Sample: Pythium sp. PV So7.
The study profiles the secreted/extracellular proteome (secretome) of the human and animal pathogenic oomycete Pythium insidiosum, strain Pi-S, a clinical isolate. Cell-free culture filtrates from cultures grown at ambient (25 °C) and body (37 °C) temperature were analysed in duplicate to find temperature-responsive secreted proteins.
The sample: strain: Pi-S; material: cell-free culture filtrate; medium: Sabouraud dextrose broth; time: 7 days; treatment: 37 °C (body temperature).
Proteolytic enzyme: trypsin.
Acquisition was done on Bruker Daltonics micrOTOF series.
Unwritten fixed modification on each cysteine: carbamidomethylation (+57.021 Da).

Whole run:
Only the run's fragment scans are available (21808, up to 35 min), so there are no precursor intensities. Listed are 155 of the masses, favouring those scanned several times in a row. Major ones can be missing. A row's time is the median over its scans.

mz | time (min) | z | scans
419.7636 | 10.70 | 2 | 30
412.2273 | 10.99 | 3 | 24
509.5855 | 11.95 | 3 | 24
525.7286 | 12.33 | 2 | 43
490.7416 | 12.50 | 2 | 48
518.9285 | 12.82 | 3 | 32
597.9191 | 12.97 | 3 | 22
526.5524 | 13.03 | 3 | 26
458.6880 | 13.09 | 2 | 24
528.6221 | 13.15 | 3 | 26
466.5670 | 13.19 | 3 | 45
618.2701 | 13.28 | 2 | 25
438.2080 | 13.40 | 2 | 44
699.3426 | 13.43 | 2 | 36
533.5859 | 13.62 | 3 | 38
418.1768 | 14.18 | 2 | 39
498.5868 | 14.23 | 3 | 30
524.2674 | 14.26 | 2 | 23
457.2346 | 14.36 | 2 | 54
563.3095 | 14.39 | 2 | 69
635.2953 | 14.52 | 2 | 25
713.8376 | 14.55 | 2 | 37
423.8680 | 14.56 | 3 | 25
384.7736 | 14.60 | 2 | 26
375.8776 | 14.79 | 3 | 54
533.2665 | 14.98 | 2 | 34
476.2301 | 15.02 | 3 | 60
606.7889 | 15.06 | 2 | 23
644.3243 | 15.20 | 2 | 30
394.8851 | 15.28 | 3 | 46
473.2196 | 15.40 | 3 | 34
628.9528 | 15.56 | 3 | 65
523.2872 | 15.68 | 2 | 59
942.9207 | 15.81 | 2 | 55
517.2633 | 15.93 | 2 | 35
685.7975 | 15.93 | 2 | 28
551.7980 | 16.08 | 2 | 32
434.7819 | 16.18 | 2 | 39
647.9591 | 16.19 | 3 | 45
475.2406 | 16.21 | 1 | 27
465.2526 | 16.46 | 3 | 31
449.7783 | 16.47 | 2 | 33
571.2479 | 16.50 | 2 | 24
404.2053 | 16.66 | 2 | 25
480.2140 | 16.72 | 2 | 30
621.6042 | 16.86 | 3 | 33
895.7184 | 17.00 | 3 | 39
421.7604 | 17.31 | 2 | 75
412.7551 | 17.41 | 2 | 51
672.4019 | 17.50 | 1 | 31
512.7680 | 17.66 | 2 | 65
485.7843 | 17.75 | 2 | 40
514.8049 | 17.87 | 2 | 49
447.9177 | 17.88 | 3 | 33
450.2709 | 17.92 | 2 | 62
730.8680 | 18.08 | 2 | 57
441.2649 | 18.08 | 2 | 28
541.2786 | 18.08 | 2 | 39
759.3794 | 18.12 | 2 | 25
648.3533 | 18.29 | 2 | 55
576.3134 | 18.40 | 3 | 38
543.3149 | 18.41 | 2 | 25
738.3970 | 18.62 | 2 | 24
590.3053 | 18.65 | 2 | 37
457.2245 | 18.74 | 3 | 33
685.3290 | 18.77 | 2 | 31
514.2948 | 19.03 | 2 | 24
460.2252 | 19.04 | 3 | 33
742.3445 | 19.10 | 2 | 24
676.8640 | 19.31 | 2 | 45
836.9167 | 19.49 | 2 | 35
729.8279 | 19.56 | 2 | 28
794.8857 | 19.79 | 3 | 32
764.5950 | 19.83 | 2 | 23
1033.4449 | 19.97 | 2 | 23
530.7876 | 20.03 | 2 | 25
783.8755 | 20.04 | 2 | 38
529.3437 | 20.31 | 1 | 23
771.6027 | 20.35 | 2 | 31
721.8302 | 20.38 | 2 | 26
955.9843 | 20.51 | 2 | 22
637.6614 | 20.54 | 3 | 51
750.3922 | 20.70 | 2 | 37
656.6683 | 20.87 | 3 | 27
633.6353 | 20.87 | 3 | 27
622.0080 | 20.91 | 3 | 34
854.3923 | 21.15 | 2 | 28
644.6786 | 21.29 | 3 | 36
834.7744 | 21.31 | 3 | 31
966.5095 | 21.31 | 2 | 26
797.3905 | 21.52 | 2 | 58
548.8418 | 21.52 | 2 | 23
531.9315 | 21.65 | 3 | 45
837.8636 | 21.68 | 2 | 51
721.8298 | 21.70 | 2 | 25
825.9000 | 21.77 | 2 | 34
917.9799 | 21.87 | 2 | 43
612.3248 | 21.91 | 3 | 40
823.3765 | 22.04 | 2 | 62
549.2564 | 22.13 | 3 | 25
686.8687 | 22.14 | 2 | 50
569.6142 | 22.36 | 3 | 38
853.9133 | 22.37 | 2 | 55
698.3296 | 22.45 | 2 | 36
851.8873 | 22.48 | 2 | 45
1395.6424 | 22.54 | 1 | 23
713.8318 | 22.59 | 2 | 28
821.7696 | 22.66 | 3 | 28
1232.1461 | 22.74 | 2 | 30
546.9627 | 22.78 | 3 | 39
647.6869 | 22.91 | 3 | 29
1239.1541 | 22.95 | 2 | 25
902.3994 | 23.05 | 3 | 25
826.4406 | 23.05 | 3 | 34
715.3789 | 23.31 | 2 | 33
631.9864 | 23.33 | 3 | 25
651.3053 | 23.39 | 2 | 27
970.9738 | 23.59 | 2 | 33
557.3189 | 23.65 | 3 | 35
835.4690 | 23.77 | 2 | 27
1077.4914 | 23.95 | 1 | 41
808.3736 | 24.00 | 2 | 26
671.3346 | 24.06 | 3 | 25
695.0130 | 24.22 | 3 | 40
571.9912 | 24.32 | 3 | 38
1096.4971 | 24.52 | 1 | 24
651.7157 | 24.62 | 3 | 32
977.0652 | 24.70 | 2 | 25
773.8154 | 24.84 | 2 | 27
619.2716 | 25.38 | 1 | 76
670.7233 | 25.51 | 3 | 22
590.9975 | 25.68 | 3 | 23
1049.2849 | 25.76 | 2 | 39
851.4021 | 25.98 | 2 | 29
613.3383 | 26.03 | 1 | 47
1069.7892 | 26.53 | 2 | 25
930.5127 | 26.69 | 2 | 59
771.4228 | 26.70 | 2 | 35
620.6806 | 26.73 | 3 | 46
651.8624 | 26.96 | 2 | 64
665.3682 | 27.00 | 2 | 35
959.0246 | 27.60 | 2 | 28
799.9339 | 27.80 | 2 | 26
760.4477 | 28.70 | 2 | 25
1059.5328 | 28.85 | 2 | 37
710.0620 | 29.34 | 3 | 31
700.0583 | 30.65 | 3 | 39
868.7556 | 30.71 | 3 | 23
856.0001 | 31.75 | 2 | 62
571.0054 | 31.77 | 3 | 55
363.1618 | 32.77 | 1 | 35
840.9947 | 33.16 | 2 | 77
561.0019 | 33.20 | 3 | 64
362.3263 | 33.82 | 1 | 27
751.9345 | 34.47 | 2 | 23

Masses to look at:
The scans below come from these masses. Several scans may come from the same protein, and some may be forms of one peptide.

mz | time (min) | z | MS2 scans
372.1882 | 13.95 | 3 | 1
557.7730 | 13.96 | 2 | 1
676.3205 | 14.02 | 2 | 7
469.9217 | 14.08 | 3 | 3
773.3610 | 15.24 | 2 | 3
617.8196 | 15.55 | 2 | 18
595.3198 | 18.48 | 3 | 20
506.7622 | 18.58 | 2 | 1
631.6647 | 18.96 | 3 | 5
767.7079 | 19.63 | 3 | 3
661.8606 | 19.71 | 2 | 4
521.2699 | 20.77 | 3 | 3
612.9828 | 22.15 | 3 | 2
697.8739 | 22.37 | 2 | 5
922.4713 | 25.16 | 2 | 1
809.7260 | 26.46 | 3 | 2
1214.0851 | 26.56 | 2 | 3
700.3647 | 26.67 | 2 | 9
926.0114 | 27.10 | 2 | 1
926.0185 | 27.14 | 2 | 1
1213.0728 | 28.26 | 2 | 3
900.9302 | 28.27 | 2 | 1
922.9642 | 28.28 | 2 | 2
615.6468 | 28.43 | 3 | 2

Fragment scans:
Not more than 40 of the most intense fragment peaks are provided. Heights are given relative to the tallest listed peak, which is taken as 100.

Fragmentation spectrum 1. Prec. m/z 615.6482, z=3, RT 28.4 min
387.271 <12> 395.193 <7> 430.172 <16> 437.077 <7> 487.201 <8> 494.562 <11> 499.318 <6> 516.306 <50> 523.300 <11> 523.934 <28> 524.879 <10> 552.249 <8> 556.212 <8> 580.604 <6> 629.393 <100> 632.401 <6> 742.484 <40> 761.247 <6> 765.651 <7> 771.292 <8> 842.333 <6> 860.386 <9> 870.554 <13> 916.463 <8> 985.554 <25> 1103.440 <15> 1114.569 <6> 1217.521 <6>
Match: N[+0.9840]GAWGSQSADQIIEVIR, 95%
From: glucan endo-1,3-beta-D-glucosidase (P43SY_012118, A0AAD5LTQ3, Pythium insidiosum)
Peaks accounted for: {"387.27": "y3", "430.17": "b4", "487.20": "b5", "516.31": "y4", "556.21": "b6-18", "629.39": "y5", "742.48": "y6", "771.29": "b8-18", "842.33": "b9-18", "870.55": "y7", "985.55": "y8", "1103.44": "b11"}

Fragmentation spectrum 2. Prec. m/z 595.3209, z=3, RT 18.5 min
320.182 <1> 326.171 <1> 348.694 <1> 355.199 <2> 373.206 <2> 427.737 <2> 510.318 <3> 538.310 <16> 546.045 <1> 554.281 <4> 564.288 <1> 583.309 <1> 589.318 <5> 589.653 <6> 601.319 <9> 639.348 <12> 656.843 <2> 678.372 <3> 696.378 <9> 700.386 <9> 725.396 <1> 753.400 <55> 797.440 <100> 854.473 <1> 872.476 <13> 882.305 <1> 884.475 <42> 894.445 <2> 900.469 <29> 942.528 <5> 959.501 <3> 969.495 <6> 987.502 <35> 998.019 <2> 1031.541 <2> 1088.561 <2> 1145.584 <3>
Match: ELRAETVTSTTTFSIK, 60%
From: alpha-glucosidase (P43SY_005707, A0AAD5QAT4, Pythium insidiosum), if the peptide is right
Peaks accounted for: {"348.69": "y6^2+", "589.32": "p-18^3+", "589.65": "p-17^3+", "678.37": "y6-18", "797.44": "y7", "872.48": "a8", "884.48": "y8", "900.47": "b8", "969.50": "b9-18", "987.50": "b9", "1088.56": "b10"}

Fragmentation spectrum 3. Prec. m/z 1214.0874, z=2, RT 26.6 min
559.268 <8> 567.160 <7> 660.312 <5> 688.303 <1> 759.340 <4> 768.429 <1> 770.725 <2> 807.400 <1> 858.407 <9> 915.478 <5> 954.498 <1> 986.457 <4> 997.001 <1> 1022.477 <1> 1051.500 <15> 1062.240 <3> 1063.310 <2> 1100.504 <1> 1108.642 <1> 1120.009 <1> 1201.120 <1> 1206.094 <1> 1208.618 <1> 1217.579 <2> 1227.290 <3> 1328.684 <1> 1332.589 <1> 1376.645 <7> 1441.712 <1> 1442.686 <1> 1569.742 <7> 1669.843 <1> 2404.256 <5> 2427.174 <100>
Match: LAAECDVVGANIYPFFTPEGEK, 90%
From: glucan endo-1,3-beta-D-glucosidase (P43SY_012118, A0AAD5LTQ3, Pythium insidiosum)
Peaks accounted for: {"559.27": "y5", "660.31": "y6", "759.34": "b7", "807.40": "y7", "858.41": "b8", "986.46": "b10", "1051.50": "y9", "1100.50": "b11", "1376.65": "b13", "1441.71": "y12", "1569.74": "y14"}

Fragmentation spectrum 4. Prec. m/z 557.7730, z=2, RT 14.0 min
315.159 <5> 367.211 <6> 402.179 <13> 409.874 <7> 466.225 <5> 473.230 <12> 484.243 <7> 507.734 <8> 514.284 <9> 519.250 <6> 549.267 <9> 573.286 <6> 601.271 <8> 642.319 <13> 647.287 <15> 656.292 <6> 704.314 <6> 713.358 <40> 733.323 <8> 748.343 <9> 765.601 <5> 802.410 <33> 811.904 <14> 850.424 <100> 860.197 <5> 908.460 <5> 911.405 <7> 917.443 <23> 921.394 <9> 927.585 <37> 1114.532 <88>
Match: TYHAQFYGK, 99%
From: glucan endo-1,3-beta-D-glucosidase (P43SY_012118, A0AAD5LTQ3, Pythium insidiosum)
Peaks accounted for: {"402.18": "b3", "549.27": "p-17^2+", "601.27": "b5", "642.32": "y5", "713.36": "y6", "748.34": "b6", "850.42": "y7", "911.41": "b7", "1114.53": "p"}

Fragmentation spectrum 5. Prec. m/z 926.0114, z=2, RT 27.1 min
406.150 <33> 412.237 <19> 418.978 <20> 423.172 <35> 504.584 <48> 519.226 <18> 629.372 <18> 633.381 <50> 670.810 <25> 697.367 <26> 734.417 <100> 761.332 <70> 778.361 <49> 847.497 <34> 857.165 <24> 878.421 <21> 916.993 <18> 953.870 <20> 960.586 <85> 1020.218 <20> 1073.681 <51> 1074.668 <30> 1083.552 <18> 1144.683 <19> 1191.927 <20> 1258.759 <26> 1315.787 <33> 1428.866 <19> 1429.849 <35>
Match: QYMLGNALLITPVVYR, 99%
From: alpha-glucosidase (P43SY_005707, A0AAD5QAT4, Pythium insidiosum)
Peaks accounted for: {"406.15": "b3-17", "423.17": "b3", "519.23": "b4-17", "633.38": "y5", "734.42": "y6", "761.33": "b7-17", "778.36": "b7", "847.50": "y7", "960.59": "y8", "1073.68": "y9", "1258.76": "y11", "1315.79": "y12", "1428.87": "y13"}

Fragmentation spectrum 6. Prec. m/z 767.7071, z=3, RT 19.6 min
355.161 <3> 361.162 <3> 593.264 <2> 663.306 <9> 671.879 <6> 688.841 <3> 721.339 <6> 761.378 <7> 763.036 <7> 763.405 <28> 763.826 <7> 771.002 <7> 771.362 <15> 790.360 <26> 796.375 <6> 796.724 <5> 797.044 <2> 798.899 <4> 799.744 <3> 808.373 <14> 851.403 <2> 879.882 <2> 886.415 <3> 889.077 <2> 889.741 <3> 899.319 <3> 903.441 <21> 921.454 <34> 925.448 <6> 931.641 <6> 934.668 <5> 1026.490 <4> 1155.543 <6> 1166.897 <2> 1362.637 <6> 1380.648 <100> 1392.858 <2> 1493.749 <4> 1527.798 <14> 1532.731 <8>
Match: NHNNLQSIPQETYVWENSK, 90%
From: alpha-glucosidase (P43SY_005707, A0AAD5QAT4, Pythium insidiosum)
Peaks accounted for: {"355.16": "internal PQE", "663.31": "y5", "688.84": "b12^2+", "721.34": "b6", "790.36": "b7-18", "808.37": "b7", "903.44": "b8-18", "921.45": "b8", "925.45": "y7", "1026.49": "y8", "1155.54": "y9", "1362.64": "y11-18", "1380.65": "y11", "1493.75": "y12"}

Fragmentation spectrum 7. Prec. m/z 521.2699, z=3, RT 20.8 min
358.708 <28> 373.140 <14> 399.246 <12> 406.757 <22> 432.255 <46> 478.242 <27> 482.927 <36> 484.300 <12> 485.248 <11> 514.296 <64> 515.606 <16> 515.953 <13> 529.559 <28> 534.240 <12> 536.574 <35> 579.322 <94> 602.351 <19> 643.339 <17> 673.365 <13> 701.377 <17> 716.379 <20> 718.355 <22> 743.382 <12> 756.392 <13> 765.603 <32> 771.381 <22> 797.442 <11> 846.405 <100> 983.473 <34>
Match: DFRDIAQHFSAVR, 90%
From: glucan endo-1,3-beta-D-glucosidase (P43SY_012118, A0AAD5LTQ3, Pythium insidiosum)
Peaks accounted for: {"432.26": "y4", "579.32": "y5", "716.38": "y6", "718.36": "b6", "846.41": "b7", "983.47": "b8"}

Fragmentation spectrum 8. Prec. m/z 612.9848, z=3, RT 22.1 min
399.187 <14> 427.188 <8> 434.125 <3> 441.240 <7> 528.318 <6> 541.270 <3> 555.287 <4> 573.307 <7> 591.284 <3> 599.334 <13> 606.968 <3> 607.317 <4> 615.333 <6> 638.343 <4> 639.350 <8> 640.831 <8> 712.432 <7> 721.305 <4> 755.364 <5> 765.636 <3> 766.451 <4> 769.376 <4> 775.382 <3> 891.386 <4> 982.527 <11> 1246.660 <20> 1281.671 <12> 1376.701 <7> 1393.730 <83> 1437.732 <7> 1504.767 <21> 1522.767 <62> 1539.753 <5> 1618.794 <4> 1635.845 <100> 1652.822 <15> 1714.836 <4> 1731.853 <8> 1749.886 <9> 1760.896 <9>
Match: SNLEFTYTKNPFTFK, 99%
From: alpha-glucosidase (P43SY_005707, A0AAD5QAT4, Pythium insidiosum)
Peaks accounted for: {"427.19": "b4-17", "441.24": "y7^2+", "573.31": "y9^2+", "591.28": "b5", "606.97": "p-18^3+", "639.35": "y5", "982.53": "y8", "1246.66": "y10", "1376.70": "y11-17", "1393.73": "y11", "1504.77": "y12-18", "1522.77": "y12", "1618.79": "y13-17", "1635.85": "y13", "1731.85": "y14-18", "1749.89": "y14"}

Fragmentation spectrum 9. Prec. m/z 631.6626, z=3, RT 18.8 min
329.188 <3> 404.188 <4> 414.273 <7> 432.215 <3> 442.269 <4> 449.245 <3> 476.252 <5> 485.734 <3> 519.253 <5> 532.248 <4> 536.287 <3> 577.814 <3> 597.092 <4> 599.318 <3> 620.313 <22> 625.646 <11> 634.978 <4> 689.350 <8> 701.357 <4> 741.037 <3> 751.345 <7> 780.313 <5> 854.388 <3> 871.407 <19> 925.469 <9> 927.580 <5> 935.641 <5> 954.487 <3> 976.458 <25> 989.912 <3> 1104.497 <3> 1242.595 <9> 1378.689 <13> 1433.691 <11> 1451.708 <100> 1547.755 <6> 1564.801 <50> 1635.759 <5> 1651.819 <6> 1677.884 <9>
Match: AGSILPLHQPGAMTSADAR, 90%
From: alpha-glucosidase (P43SY_005707, A0AAD5QAT4, Pythium insidiosum)
Peaks accounted for: {"329.19": "b4", "414.27": "a5", "432.22": "y4", "442.27": "b5", "519.25": "y5", "620.31": "y6", "751.35": "y7", "976.46": "y10", "1433.69": "y14-18", "1451.71": "y14", "1547.76": "y15-17", "1564.80": "y15", "1677.88": "y16"}

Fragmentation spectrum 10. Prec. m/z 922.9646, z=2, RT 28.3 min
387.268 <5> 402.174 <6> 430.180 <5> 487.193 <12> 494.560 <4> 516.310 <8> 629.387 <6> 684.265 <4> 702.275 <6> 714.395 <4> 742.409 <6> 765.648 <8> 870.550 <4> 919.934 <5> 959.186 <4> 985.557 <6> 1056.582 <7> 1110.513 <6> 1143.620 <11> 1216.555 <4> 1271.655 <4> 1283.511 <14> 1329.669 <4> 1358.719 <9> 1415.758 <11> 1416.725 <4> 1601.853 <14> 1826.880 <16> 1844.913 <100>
Same neutral mass as scan 1, in a different charge state and at about the same time. Recurring here: scan 1's b4, b5, y3, y4, y5, y7 and y8.
Match: N[+0.9840]GAWGSQSADQIIEVIR, 95%
From: glucan endo-1,3-beta-D-glucosidase (P43SY_012118, A0AAD5LTQ3, Pythium insidiosum)
Peaks accounted for: {"387.27": "y3", "402.17": "a4", "430.18": "b4", "487.19": "b5", "516.31": "y4", "629.39": "y5", "684.27": "b7-18", "702.28": "b7", "870.55": "y7", "985.56": "y8", "1056.58": "y9", "1143.62": "y10", "1358.72": "y12", "1415.76": "y13", "1601.85": "y14", "1844.91": "p"}

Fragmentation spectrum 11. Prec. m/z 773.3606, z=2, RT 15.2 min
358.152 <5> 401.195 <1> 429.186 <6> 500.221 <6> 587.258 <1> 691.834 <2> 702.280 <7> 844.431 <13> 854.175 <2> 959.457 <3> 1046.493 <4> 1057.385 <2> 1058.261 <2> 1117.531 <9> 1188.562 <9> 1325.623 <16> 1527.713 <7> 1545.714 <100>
Match: unidentified

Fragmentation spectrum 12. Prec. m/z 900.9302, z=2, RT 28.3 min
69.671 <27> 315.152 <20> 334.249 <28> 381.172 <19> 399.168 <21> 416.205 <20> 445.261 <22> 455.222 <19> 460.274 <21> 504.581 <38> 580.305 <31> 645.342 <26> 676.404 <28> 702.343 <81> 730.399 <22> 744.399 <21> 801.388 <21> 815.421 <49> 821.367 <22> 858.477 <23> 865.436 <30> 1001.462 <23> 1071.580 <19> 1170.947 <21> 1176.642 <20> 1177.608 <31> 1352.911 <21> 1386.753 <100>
Match: unassigned

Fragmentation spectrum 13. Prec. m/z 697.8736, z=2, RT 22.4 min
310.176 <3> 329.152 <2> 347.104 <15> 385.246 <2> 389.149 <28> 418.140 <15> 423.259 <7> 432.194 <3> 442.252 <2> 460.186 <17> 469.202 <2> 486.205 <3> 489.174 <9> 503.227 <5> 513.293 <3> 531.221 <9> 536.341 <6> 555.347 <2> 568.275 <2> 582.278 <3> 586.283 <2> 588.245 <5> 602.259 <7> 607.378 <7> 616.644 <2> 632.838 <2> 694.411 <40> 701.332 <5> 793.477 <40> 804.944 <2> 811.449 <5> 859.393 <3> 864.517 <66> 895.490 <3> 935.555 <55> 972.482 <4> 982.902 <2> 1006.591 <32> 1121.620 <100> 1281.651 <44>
Match: QCVE[+14.0157]AASVLYLK, 40%
From: Uncharacterized protein (P43SY_011129, A0AAD5LA40, Pythium insidiosum), if the peptide is right
Peaks accounted for: {"423.26": "y3", "503.23": "a4", "531.22": "b4", "536.34": "y4", "602.26": "b5", "793.48": "y7", "859.39": "b8", "864.52": "y8", "972.48": "b9"}

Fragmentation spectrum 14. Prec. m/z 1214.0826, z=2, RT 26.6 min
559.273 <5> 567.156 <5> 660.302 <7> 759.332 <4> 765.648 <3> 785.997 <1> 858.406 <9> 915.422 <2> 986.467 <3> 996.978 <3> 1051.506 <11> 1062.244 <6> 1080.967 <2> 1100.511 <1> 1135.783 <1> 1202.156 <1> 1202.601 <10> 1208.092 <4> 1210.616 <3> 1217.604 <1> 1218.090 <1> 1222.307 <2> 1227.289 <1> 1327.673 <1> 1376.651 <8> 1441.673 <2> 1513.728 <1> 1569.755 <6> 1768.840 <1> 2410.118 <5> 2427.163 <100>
Same precursor as scan 3 and at about the same time. Shared peaks include scan 3's b7, b8, b10, b11, b13, y5, y9 and y14.
Match: LAAECDVVGANIYPFFTPEGEK, 90%
From: glucan endo-1,3-beta-D-glucosidase (P43SY_012118, A0AAD5LTQ3, Pythium insidiosum)
Peaks accounted for: {"559.27": "y5", "759.33": "b7", "858.41": "b8", "915.42": "b9", "986.47": "b10", "1051.51": "y9", "1100.51": "b11", "1327.67": "y11", "1376.65": "b13", "1569.76": "y14", "2427.16": "p"}

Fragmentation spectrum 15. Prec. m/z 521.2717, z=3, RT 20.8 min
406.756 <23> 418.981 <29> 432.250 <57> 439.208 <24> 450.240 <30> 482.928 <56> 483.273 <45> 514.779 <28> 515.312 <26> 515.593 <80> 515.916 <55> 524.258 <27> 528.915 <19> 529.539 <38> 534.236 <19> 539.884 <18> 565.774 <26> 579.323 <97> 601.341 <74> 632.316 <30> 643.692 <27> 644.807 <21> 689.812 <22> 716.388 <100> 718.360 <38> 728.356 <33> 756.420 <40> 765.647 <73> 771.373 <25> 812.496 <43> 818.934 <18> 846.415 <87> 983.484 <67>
The same precursor as scan 7 and at about the same time. The peaks in common include that scan's b6, b7, b8, y4, y5 and y6.
Match: DFRDIAQHFSAVR, 99%
From: glucan endo-1,3-beta-D-glucosidase (P43SY_012118, A0AAD5LTQ3, Pythium insidiosum)
Peaks accounted for: {"432.25": "y4", "482.93": "y12^3+", "514.78": "y9^2+", "515.59": "p-17^3+", "534.24": "b4", "565.77": "b9^2+", "579.32": "y5", "644.81": "b11^2+", "716.39": "y6", "718.36": "b6", "846.42": "b7", "983.48": "b8"}

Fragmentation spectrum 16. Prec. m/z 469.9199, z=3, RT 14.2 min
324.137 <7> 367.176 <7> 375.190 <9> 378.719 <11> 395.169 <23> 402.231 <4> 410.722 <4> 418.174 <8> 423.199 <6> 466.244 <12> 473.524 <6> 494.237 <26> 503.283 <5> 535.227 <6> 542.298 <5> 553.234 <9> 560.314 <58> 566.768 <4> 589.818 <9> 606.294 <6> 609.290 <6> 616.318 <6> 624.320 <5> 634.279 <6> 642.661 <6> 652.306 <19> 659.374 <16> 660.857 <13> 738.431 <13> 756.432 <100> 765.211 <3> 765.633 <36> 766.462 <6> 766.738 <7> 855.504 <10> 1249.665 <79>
Match: GTAGEHVPVGTVQR, 90%
From: glucan endo-1,3-beta-D-glucosidase (P43SY_012118, A0AAD5LTQ3, Pythium insidiosum)
Peaks accounted for: {"378.72": "y7^2+", "395.17": "internal AGEH", "423.20": "internal GEHV", "535.23": "b6-18", "542.30": "y5-18", "553.23": "b6", "560.31": "y5", "589.82": "y11^2+", "652.31": "b7", "659.37": "y6", "738.43": "y7-18", "756.43": "y7", "855.50": "y8", "1249.67": "y12"}

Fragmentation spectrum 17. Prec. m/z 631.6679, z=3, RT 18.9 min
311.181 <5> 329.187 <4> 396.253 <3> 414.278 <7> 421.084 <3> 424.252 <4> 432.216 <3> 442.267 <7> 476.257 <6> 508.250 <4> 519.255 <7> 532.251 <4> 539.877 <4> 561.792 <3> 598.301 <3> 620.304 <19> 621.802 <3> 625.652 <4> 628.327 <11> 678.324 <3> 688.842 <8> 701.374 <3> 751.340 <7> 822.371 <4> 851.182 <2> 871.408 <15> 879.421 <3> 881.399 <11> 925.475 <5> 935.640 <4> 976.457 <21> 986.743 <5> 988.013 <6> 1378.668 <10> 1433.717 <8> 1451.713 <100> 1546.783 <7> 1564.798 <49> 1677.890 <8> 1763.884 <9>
The same precursor as scan 9 and at about the same time. The peaks in common include scan 9's y4, y5, y6, y7, y10, y14, y15 and y16.
Match: AGSILPLHQPGAMTSADAR, 99%
From: alpha-glucosidase (P43SY_005707, A0AAD5QAT4, Pythium insidiosum)
Peaks accounted for: {"329.19": "b4", "424.25": "b5-18", "432.22": "y4", "442.27": "b5", "519.26": "y5", "620.30": "y6", "625.65": "p-18^3+", "628.33": "b13-18^2+", "751.34": "y7", "822.37": "y8", "976.46": "y10", "1433.72": "y14-18", "1451.71": "y14", "1546.78": "y15-18", "1564.80": "y15", "1677.89": "y16"}

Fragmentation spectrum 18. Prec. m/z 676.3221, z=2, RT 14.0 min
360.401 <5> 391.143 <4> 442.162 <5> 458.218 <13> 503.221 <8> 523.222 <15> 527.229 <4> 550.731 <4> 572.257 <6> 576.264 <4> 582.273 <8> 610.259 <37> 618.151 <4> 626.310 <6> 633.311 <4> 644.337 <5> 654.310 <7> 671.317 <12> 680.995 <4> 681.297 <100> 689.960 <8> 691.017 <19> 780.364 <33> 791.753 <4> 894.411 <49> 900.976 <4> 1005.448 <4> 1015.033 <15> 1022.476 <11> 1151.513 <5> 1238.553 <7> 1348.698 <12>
Match: LSEQNVASCSTR, 99%
From: Peptidase C1A papain C-terminal domain-containing protein (P43SY_009584, A0AAD5M3F1, Pythium insidiosum)
Peaks accounted for: {"458.22": "b4", "503.22": "y9-17^2+", "523.22": "y4", "572.26": "b5", "576.26": "y10^2+", "610.26": "y5", "654.31": "b6-17", "681.30": "y6", "780.36": "y7", "894.41": "y8", "1005.45": "y9-17", "1022.48": "y9", "1151.51": "y10", "1238.55": "y11"}

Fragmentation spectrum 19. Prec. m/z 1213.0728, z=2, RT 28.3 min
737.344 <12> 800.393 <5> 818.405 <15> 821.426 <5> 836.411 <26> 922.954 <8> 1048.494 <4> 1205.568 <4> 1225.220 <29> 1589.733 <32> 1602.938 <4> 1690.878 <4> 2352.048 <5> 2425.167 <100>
Match: GATSISGYVPAGTWYNLFDYSR, 60%
From: alpha-glucosidase (P43SY_005707, A0AAD5QAT4, Pythium insidiosum), if the peptide is right
Peaks accounted for: {"737.34": "b8", "800.39": "y6", "818.41": "b9-18", "836.41": "b9", "1589.73": "y13"}

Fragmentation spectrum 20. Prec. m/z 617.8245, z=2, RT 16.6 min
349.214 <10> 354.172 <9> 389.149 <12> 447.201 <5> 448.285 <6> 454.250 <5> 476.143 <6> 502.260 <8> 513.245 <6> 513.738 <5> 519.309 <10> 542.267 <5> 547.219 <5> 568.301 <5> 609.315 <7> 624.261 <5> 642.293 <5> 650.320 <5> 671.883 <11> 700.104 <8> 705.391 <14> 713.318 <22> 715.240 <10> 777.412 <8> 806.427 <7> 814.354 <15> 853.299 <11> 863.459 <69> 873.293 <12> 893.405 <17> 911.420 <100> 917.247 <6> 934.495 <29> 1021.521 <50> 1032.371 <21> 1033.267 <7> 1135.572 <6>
Match: VNSAGTWAVTTK, 99%
From: alpha-glucosidase (P43SY_005707, A0AAD5QAT4, Pythium insidiosum)
Peaks accounted for: {"349.21": "y3", "354.17": "b4-18", "448.29": "y4", "502.26": "y10-18^2+", "519.31": "y5", "568.30": "y11^2+", "609.32": "p-17^2+", "705.39": "y6", "806.43": "y7", "863.46": "y8", "934.50": "y9", "1021.52": "y10", "1135.57": "y11"}

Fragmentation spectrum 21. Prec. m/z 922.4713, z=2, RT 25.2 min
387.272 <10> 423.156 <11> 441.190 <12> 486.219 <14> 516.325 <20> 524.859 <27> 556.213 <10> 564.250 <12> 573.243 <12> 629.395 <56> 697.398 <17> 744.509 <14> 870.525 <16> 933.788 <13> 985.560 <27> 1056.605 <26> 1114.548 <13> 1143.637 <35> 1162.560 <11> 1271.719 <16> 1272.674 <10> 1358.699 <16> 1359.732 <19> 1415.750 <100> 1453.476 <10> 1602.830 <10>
Against scan 10, this peptide measures about 0.99 Da lighter. Shared peaks include that scan's y3, y5, y8, y9, y10 and y13.
Match: NGAWGSQSADQIIEVIR, 99%
From: glucan endo-1,3-beta-D-glucosidase (P43SY_012118, A0AAD5LTQ3, Pythium insidiosum)
Peaks accounted for: {"387.27": "y3", "486.22": "b5", "556.21": "b6-17", "573.24": "b6", "629.40": "y5", "870.53": "y7", "985.56": "y8", "1056.61": "y9", "1143.64": "y10", "1271.72": "y11", "1415.75": "y13"}

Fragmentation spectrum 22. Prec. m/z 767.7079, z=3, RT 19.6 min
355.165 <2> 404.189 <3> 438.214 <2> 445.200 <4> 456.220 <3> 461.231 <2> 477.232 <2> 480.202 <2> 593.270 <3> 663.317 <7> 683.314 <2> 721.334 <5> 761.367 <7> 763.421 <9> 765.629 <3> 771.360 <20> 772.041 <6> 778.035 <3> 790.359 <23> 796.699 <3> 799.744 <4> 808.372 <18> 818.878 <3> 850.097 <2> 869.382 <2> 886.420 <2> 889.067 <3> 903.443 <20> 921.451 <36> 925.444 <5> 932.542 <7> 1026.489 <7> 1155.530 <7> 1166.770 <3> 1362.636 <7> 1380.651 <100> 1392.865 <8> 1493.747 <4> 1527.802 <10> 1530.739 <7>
The same precursor as scan 6 and at about the same time. Recurring here: scan 6's b7, b8, y5, y7, y8, y9, y11 and y12.
Match: NHNNLQSIPQETYVWENSK, 99%
From: alpha-glucosidase (P43SY_005707, A0AAD5QAT4, Pythium insidiosum)
Peaks accounted for: {"355.17": "internal PQE", "461.23": "b8^2+", "477.23": "y4", "480.20": "b4", "593.27": "b5", "663.32": "y5", "721.33": "b6", "761.37": "b13-18^2+", "790.36": "b7-18", "808.37": "b7", "903.44": "b8-18", "921.45": "b8", "925.44": "y7", "1026.49": "y8", "1155.53": "y9", "1362.64": "y11-18", "1380.65": "y11", "1493.75": "y12"}

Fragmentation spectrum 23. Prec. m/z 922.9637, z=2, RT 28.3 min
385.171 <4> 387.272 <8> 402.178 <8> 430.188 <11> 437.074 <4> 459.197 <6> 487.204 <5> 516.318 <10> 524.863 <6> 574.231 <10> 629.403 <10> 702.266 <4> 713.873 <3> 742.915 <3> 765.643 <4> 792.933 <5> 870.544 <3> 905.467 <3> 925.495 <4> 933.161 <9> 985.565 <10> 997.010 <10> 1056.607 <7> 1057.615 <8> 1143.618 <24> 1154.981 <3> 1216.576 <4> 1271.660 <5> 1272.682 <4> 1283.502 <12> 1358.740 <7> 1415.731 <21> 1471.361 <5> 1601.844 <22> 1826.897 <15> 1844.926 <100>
The same precursor as scan 10 and at about the same time. Recurring here: scan 10's y3, y4, y7, y8, y10, y12, y13 and y14.
Match: N[+0.9840]GAWGSQSADQIIEVIR, 90%
From: glucan endo-1,3-beta-D-glucosidase (P43SY_012118, A0AAD5LTQ3, Pythium insidiosum)
Peaks accounted for: {"387.27": "y3", "402.18": "internal AWGS", "459.20": "internal WGSQ", "516.32": "y4", "574.23": "b6", "629.40": "y5", "870.54": "y7", "985.57": "y8", "1056.61": "y9", "1057.62": "y9 13C", "1143.62": "y10", "1358.74": "y12", "1415.73": "y13", "1601.84": "y14", "1844.93": "p"}

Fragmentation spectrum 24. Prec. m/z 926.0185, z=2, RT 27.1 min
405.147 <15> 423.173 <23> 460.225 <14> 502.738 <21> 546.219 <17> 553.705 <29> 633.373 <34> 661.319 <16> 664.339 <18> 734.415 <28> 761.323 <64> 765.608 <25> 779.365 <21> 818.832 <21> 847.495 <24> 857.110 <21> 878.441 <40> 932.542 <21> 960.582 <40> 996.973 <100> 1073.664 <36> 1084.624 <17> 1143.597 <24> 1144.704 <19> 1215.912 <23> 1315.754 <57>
Same precursor as scan 5 and at about the same time. The peaks in common include scan 5's b3, y5, y6, y7, y8 and y9.
Match: QYMLGNALLITPVVYR, 99%
From: alpha-glucosidase (P43SY_005707, A0AAD5QAT4, Pythium insidiosum)
Peaks accounted for: {"423.17": "b3", "633.37": "y5", "734.42": "y6", "761.32": "b7-17", "847.50": "y7", "960.58": "y8", "1073.66": "y9", "1144.70": "y10", "1315.75": "y12"}

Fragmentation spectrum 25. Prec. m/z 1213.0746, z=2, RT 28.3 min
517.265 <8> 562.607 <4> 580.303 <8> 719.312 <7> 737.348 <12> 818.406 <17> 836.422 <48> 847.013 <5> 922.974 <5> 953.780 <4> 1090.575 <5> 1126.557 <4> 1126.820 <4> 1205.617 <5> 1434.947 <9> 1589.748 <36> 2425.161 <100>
Match: GATSISGYVPAGTWYNLFDYSR, 60%
From: alpha-glucosidase (P43SY_005707, A0AAD5QAT4, Pythium insidiosum), if the peptide is right
Peaks accounted for: {"517.27": "b6", "737.35": "b8", "818.41": "b9-18", "836.42": "b9", "1589.75": "y13", "2425.16": "p"}

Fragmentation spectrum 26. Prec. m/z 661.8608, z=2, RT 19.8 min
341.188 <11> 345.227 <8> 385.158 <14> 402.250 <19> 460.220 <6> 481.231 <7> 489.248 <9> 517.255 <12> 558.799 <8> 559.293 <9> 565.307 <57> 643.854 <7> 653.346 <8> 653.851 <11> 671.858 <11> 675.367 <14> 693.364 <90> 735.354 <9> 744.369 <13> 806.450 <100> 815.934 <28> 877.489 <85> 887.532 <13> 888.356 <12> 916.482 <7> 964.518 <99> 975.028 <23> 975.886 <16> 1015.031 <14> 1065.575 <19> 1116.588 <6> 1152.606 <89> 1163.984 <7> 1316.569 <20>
Match: GISTSALQYGGIR, 99%
From: alpha-glucosidase (P43SY_005707, A0AAD5QAT4, Pythium insidiosum)
Peaks accounted for: {"341.19": "b4-18", "345.23": "y3", "402.25": "y4", "517.26": "b6", "565.31": "y5", "653.35": "p-17^2+", "653.85": "p-17^2+ 13C", "693.36": "y6", "806.45": "y7", "877.49": "y8", "964.52": "y9", "1065.58": "y10", "1152.61": "y11"}

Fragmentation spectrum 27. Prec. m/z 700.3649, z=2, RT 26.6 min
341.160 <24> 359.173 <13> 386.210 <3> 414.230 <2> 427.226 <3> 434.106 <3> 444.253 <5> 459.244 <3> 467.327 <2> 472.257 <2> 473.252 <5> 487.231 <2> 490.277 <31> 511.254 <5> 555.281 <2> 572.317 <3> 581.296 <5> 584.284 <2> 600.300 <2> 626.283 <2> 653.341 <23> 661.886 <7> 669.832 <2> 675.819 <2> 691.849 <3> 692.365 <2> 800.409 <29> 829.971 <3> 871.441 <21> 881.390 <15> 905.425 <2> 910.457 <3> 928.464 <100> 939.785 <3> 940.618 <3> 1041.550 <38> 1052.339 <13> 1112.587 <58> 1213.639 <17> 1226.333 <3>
Match: WTALGAFYPFAR, 99%
From: alpha-glucosidase (P43SY_005707, A0AAD5QAT4, Pythium insidiosum)
Peaks accounted for: {"341.16": "b3-18", "359.17": "b3", "472.26": "b4", "473.25": "y4-17", "490.28": "y4", "653.34": "y5", "691.85": "p-17^2+", "800.41": "y6", "871.44": "y7", "910.46": "b8", "928.46": "y8", "1041.55": "y9", "1112.59": "y10", "1213.64": "y11"}

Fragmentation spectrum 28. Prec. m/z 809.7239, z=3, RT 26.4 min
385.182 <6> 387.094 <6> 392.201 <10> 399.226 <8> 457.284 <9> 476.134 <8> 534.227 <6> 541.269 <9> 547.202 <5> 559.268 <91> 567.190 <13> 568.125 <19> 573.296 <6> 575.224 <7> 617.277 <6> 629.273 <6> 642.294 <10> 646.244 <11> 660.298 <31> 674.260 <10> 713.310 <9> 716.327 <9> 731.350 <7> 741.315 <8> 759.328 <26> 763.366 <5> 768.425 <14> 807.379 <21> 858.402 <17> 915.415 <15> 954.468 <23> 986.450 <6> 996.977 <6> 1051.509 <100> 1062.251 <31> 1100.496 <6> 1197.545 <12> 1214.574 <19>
Same neutral mass as scan 14, in a different charge state and at about the same time. Recurring here: scan 14's b7, b8, b9, b10, b11, y5 and y9.
Match: LAAECDVVGANIYPFFTPEGEK, 90%
From: glucan endo-1,3-beta-D-glucosidase (P43SY_012118, A0AAD5LTQ3, Pythium insidiosum)
Peaks accounted for: {"541.27": "y5-18", "559.27": "y5", "642.29": "y6-18", "741.32": "b7-18", "759.33": "b7", "807.38": "y7", "858.40": "b8", "915.42": "b9", "954.47": "y8", "986.45": "b10", "1051.51": "y9", "1100.50": "b11", "1197.55": "y10-17", "1214.57": "y10"}

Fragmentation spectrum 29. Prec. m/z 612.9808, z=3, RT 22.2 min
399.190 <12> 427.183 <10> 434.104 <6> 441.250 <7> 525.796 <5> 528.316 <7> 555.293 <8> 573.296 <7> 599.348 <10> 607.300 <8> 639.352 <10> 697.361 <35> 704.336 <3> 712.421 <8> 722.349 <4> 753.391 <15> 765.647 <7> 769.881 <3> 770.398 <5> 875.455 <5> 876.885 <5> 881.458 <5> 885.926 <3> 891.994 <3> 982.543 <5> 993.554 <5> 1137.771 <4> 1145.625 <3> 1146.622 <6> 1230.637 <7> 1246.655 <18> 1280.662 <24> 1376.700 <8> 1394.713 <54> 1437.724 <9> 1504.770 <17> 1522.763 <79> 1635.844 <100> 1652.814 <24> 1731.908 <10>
The same precursor as scan 8 and at about the same time. The peaks in common include that scan's y5, y7^2+, y8, y9^2+, y10, y12 and y13.
Match: SNLEFTYTKNPFTFK, 99%
From: alpha-glucosidase (P43SY_005707, A0AAD5QAT4, Pythium insidiosum)
Peaks accounted for: {"427.18": "b4-17", "441.25": "y7^2+", "573.30": "y9^2+", "607.30": "p-17^3+", "639.35": "y5", "697.36": "y11^2+", "753.39": "y6", "875.46": "y14^2+", "982.54": "y8", "1246.66": "y10", "1376.70": "y11-17", "1504.77": "y12-18", "1522.76": "y12", "1635.84": "y13", "1731.91": "y14-18"}

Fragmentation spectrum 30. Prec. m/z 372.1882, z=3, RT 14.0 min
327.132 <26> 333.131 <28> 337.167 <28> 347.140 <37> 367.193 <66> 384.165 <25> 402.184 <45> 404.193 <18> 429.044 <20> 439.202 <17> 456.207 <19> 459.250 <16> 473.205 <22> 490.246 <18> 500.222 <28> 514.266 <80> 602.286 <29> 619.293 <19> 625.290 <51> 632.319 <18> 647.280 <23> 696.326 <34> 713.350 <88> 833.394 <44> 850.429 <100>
The same neutral mass as scan 4, in a different charge state and at about the same time. The peaks in common include scan 4's b3, y6 and y7.
Match: TYHAQFYGK, 90%
From: glucan endo-1,3-beta-D-glucosidase (P43SY_012118, A0AAD5LTQ3, Pythium insidiosum)
Peaks accounted for: {"367.19": "y3", "384.17": "b3-18", "402.18": "b3", "456.21": "b7^2+", "473.21": "b4", "500.22": "internal YHAQ", "514.27": "y4", "625.29": "y5-17", "696.33": "y6-17", "713.35": "y6", "833.39": "y7-17", "850.43": "y7"}

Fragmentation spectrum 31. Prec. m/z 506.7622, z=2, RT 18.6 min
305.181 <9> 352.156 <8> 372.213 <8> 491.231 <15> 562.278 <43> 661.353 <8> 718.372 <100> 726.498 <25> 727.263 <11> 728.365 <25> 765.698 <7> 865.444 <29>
Match: FFGVAADTGK, 99%
From: glucan endo-1,3-beta-D-glucosidase (P43SY_012118, A0AAD5LTQ3, Pythium insidiosum)
Peaks accounted for: {"305.18": "y3", "562.28": "y6", "661.35": "y7", "718.37": "y8", "865.44": "y9"}

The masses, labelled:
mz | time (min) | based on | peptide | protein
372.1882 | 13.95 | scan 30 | TYHAQFYGK | glucan endo-1,3-beta-D-glucosidase (A0AAD5LTQ3)
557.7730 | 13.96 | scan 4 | TYHAQFYGK | glucan endo-1,3-beta-D-glucosidase (A0AAD5LTQ3)
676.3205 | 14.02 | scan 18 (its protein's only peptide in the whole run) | LSEQNVASCSTR | Peptidase C1A papain C-terminal domain-containing protein (A0AAD5M3F1) (rests on one peptide)
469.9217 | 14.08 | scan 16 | GTAGEHVPVGTVQR | glucan endo-1,3-beta-D-glucosidase (A0AAD5LTQ3)
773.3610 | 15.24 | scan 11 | unassigned | -
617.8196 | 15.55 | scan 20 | VNSAGTWAVTTK | alpha-glucosidase (A0AAD5QAT4)
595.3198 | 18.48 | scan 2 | ELRAETVTSTTTFSIK (uncertain) | alpha-glucosidase (A0AAD5QAT4), if the peptide is right
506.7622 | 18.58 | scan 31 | FFGVAADTGK | glucan endo-1,3-beta-D-glucosidase (A0AAD5LTQ3)
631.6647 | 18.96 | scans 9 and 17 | AGSILPLHQPGAMTSADAR | alpha-glucosidase (A0AAD5QAT4)
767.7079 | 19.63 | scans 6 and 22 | NHNNLQSIPQETYVWENSK | alpha-glucosidase (A0AAD5QAT4)
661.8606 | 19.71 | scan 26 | GISTSALQYGGIR | alpha-glucosidase (A0AAD5QAT4)
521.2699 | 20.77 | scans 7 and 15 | DFRDIAQHFSAVR | glucan endo-1,3-beta-D-glucosidase (A0AAD5LTQ3)
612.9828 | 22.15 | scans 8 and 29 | SNLEFTYTKNPFTFK | alpha-glucosidase (A0AAD5QAT4)
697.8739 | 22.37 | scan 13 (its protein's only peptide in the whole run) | QCVE[+14.0157]AASVLYLK (only a guess) | Uncharacterized protein (A0AAD5LA40), if the peptide is right (rests on one peptide)
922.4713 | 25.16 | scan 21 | NGAWGSQSADQIIEVIR | glucan endo-1,3-beta-D-glucosidase (A0AAD5LTQ3)
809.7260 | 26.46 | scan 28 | LAAECDVVGANIYPFFTPEGEK | glucan endo-1,3-beta-D-glucosidase (A0AAD5LTQ3)
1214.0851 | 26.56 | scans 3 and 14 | LAAECDVVGANIYPFFTPEGEK | glucan endo-1,3-beta-D-glucosidase (A0AAD5LTQ3)
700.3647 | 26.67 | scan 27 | WTALGAFYPFAR | alpha-glucosidase (A0AAD5QAT4)
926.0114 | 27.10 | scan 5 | QYMLGNALLITPVVYR | alpha-glucosidase (A0AAD5QAT4)
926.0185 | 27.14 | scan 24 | QYMLGNALLITPVVYR | alpha-glucosidase (A0AAD5QAT4)
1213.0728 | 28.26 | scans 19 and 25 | GATSISGYVPAGTWYNLFDYSR (uncertain) | alpha-glucosidase (A0AAD5QAT4), if the peptide is right
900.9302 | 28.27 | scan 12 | unassigned | -
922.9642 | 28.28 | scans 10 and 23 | N[+0.9840]GAWGSQSADQIIEVIR | glucan endo-1,3-beta-D-glucosidase (A0AAD5LTQ3)
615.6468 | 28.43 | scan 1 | N[+0.9840]GAWGSQSADQIIEVIR | glucan endo-1,3-beta-D-glucosidase (A0AAD5LTQ3)

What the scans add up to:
- Scans 1, 3, 4, 7, 10, 14, 15, 16, 21, 23, 28, 30 and 31: 6 peptides of glucan endo-1,3-beta-D-glucosidase (P43SY_012118, A0AAD5LTQ3, Pythium insidiosum). These scans cover residues 52-73, 133-149, 157-170, 183-204 and 288-297 of its 585 residues.
- Scans 5, 6, 8, 9, 17, 20, 22, 24, 26, 27 and 29: 7 peptides of alpha-glucosidase (P43SY_005707, A0AAD5QAT4, Pythium insidiosum). These scans cover residues 115-126, 241-255, 616-628, 722-752, 806-821 and 866-884 of its 1016 residues. Scans 2, 19 and 25 may belong here too.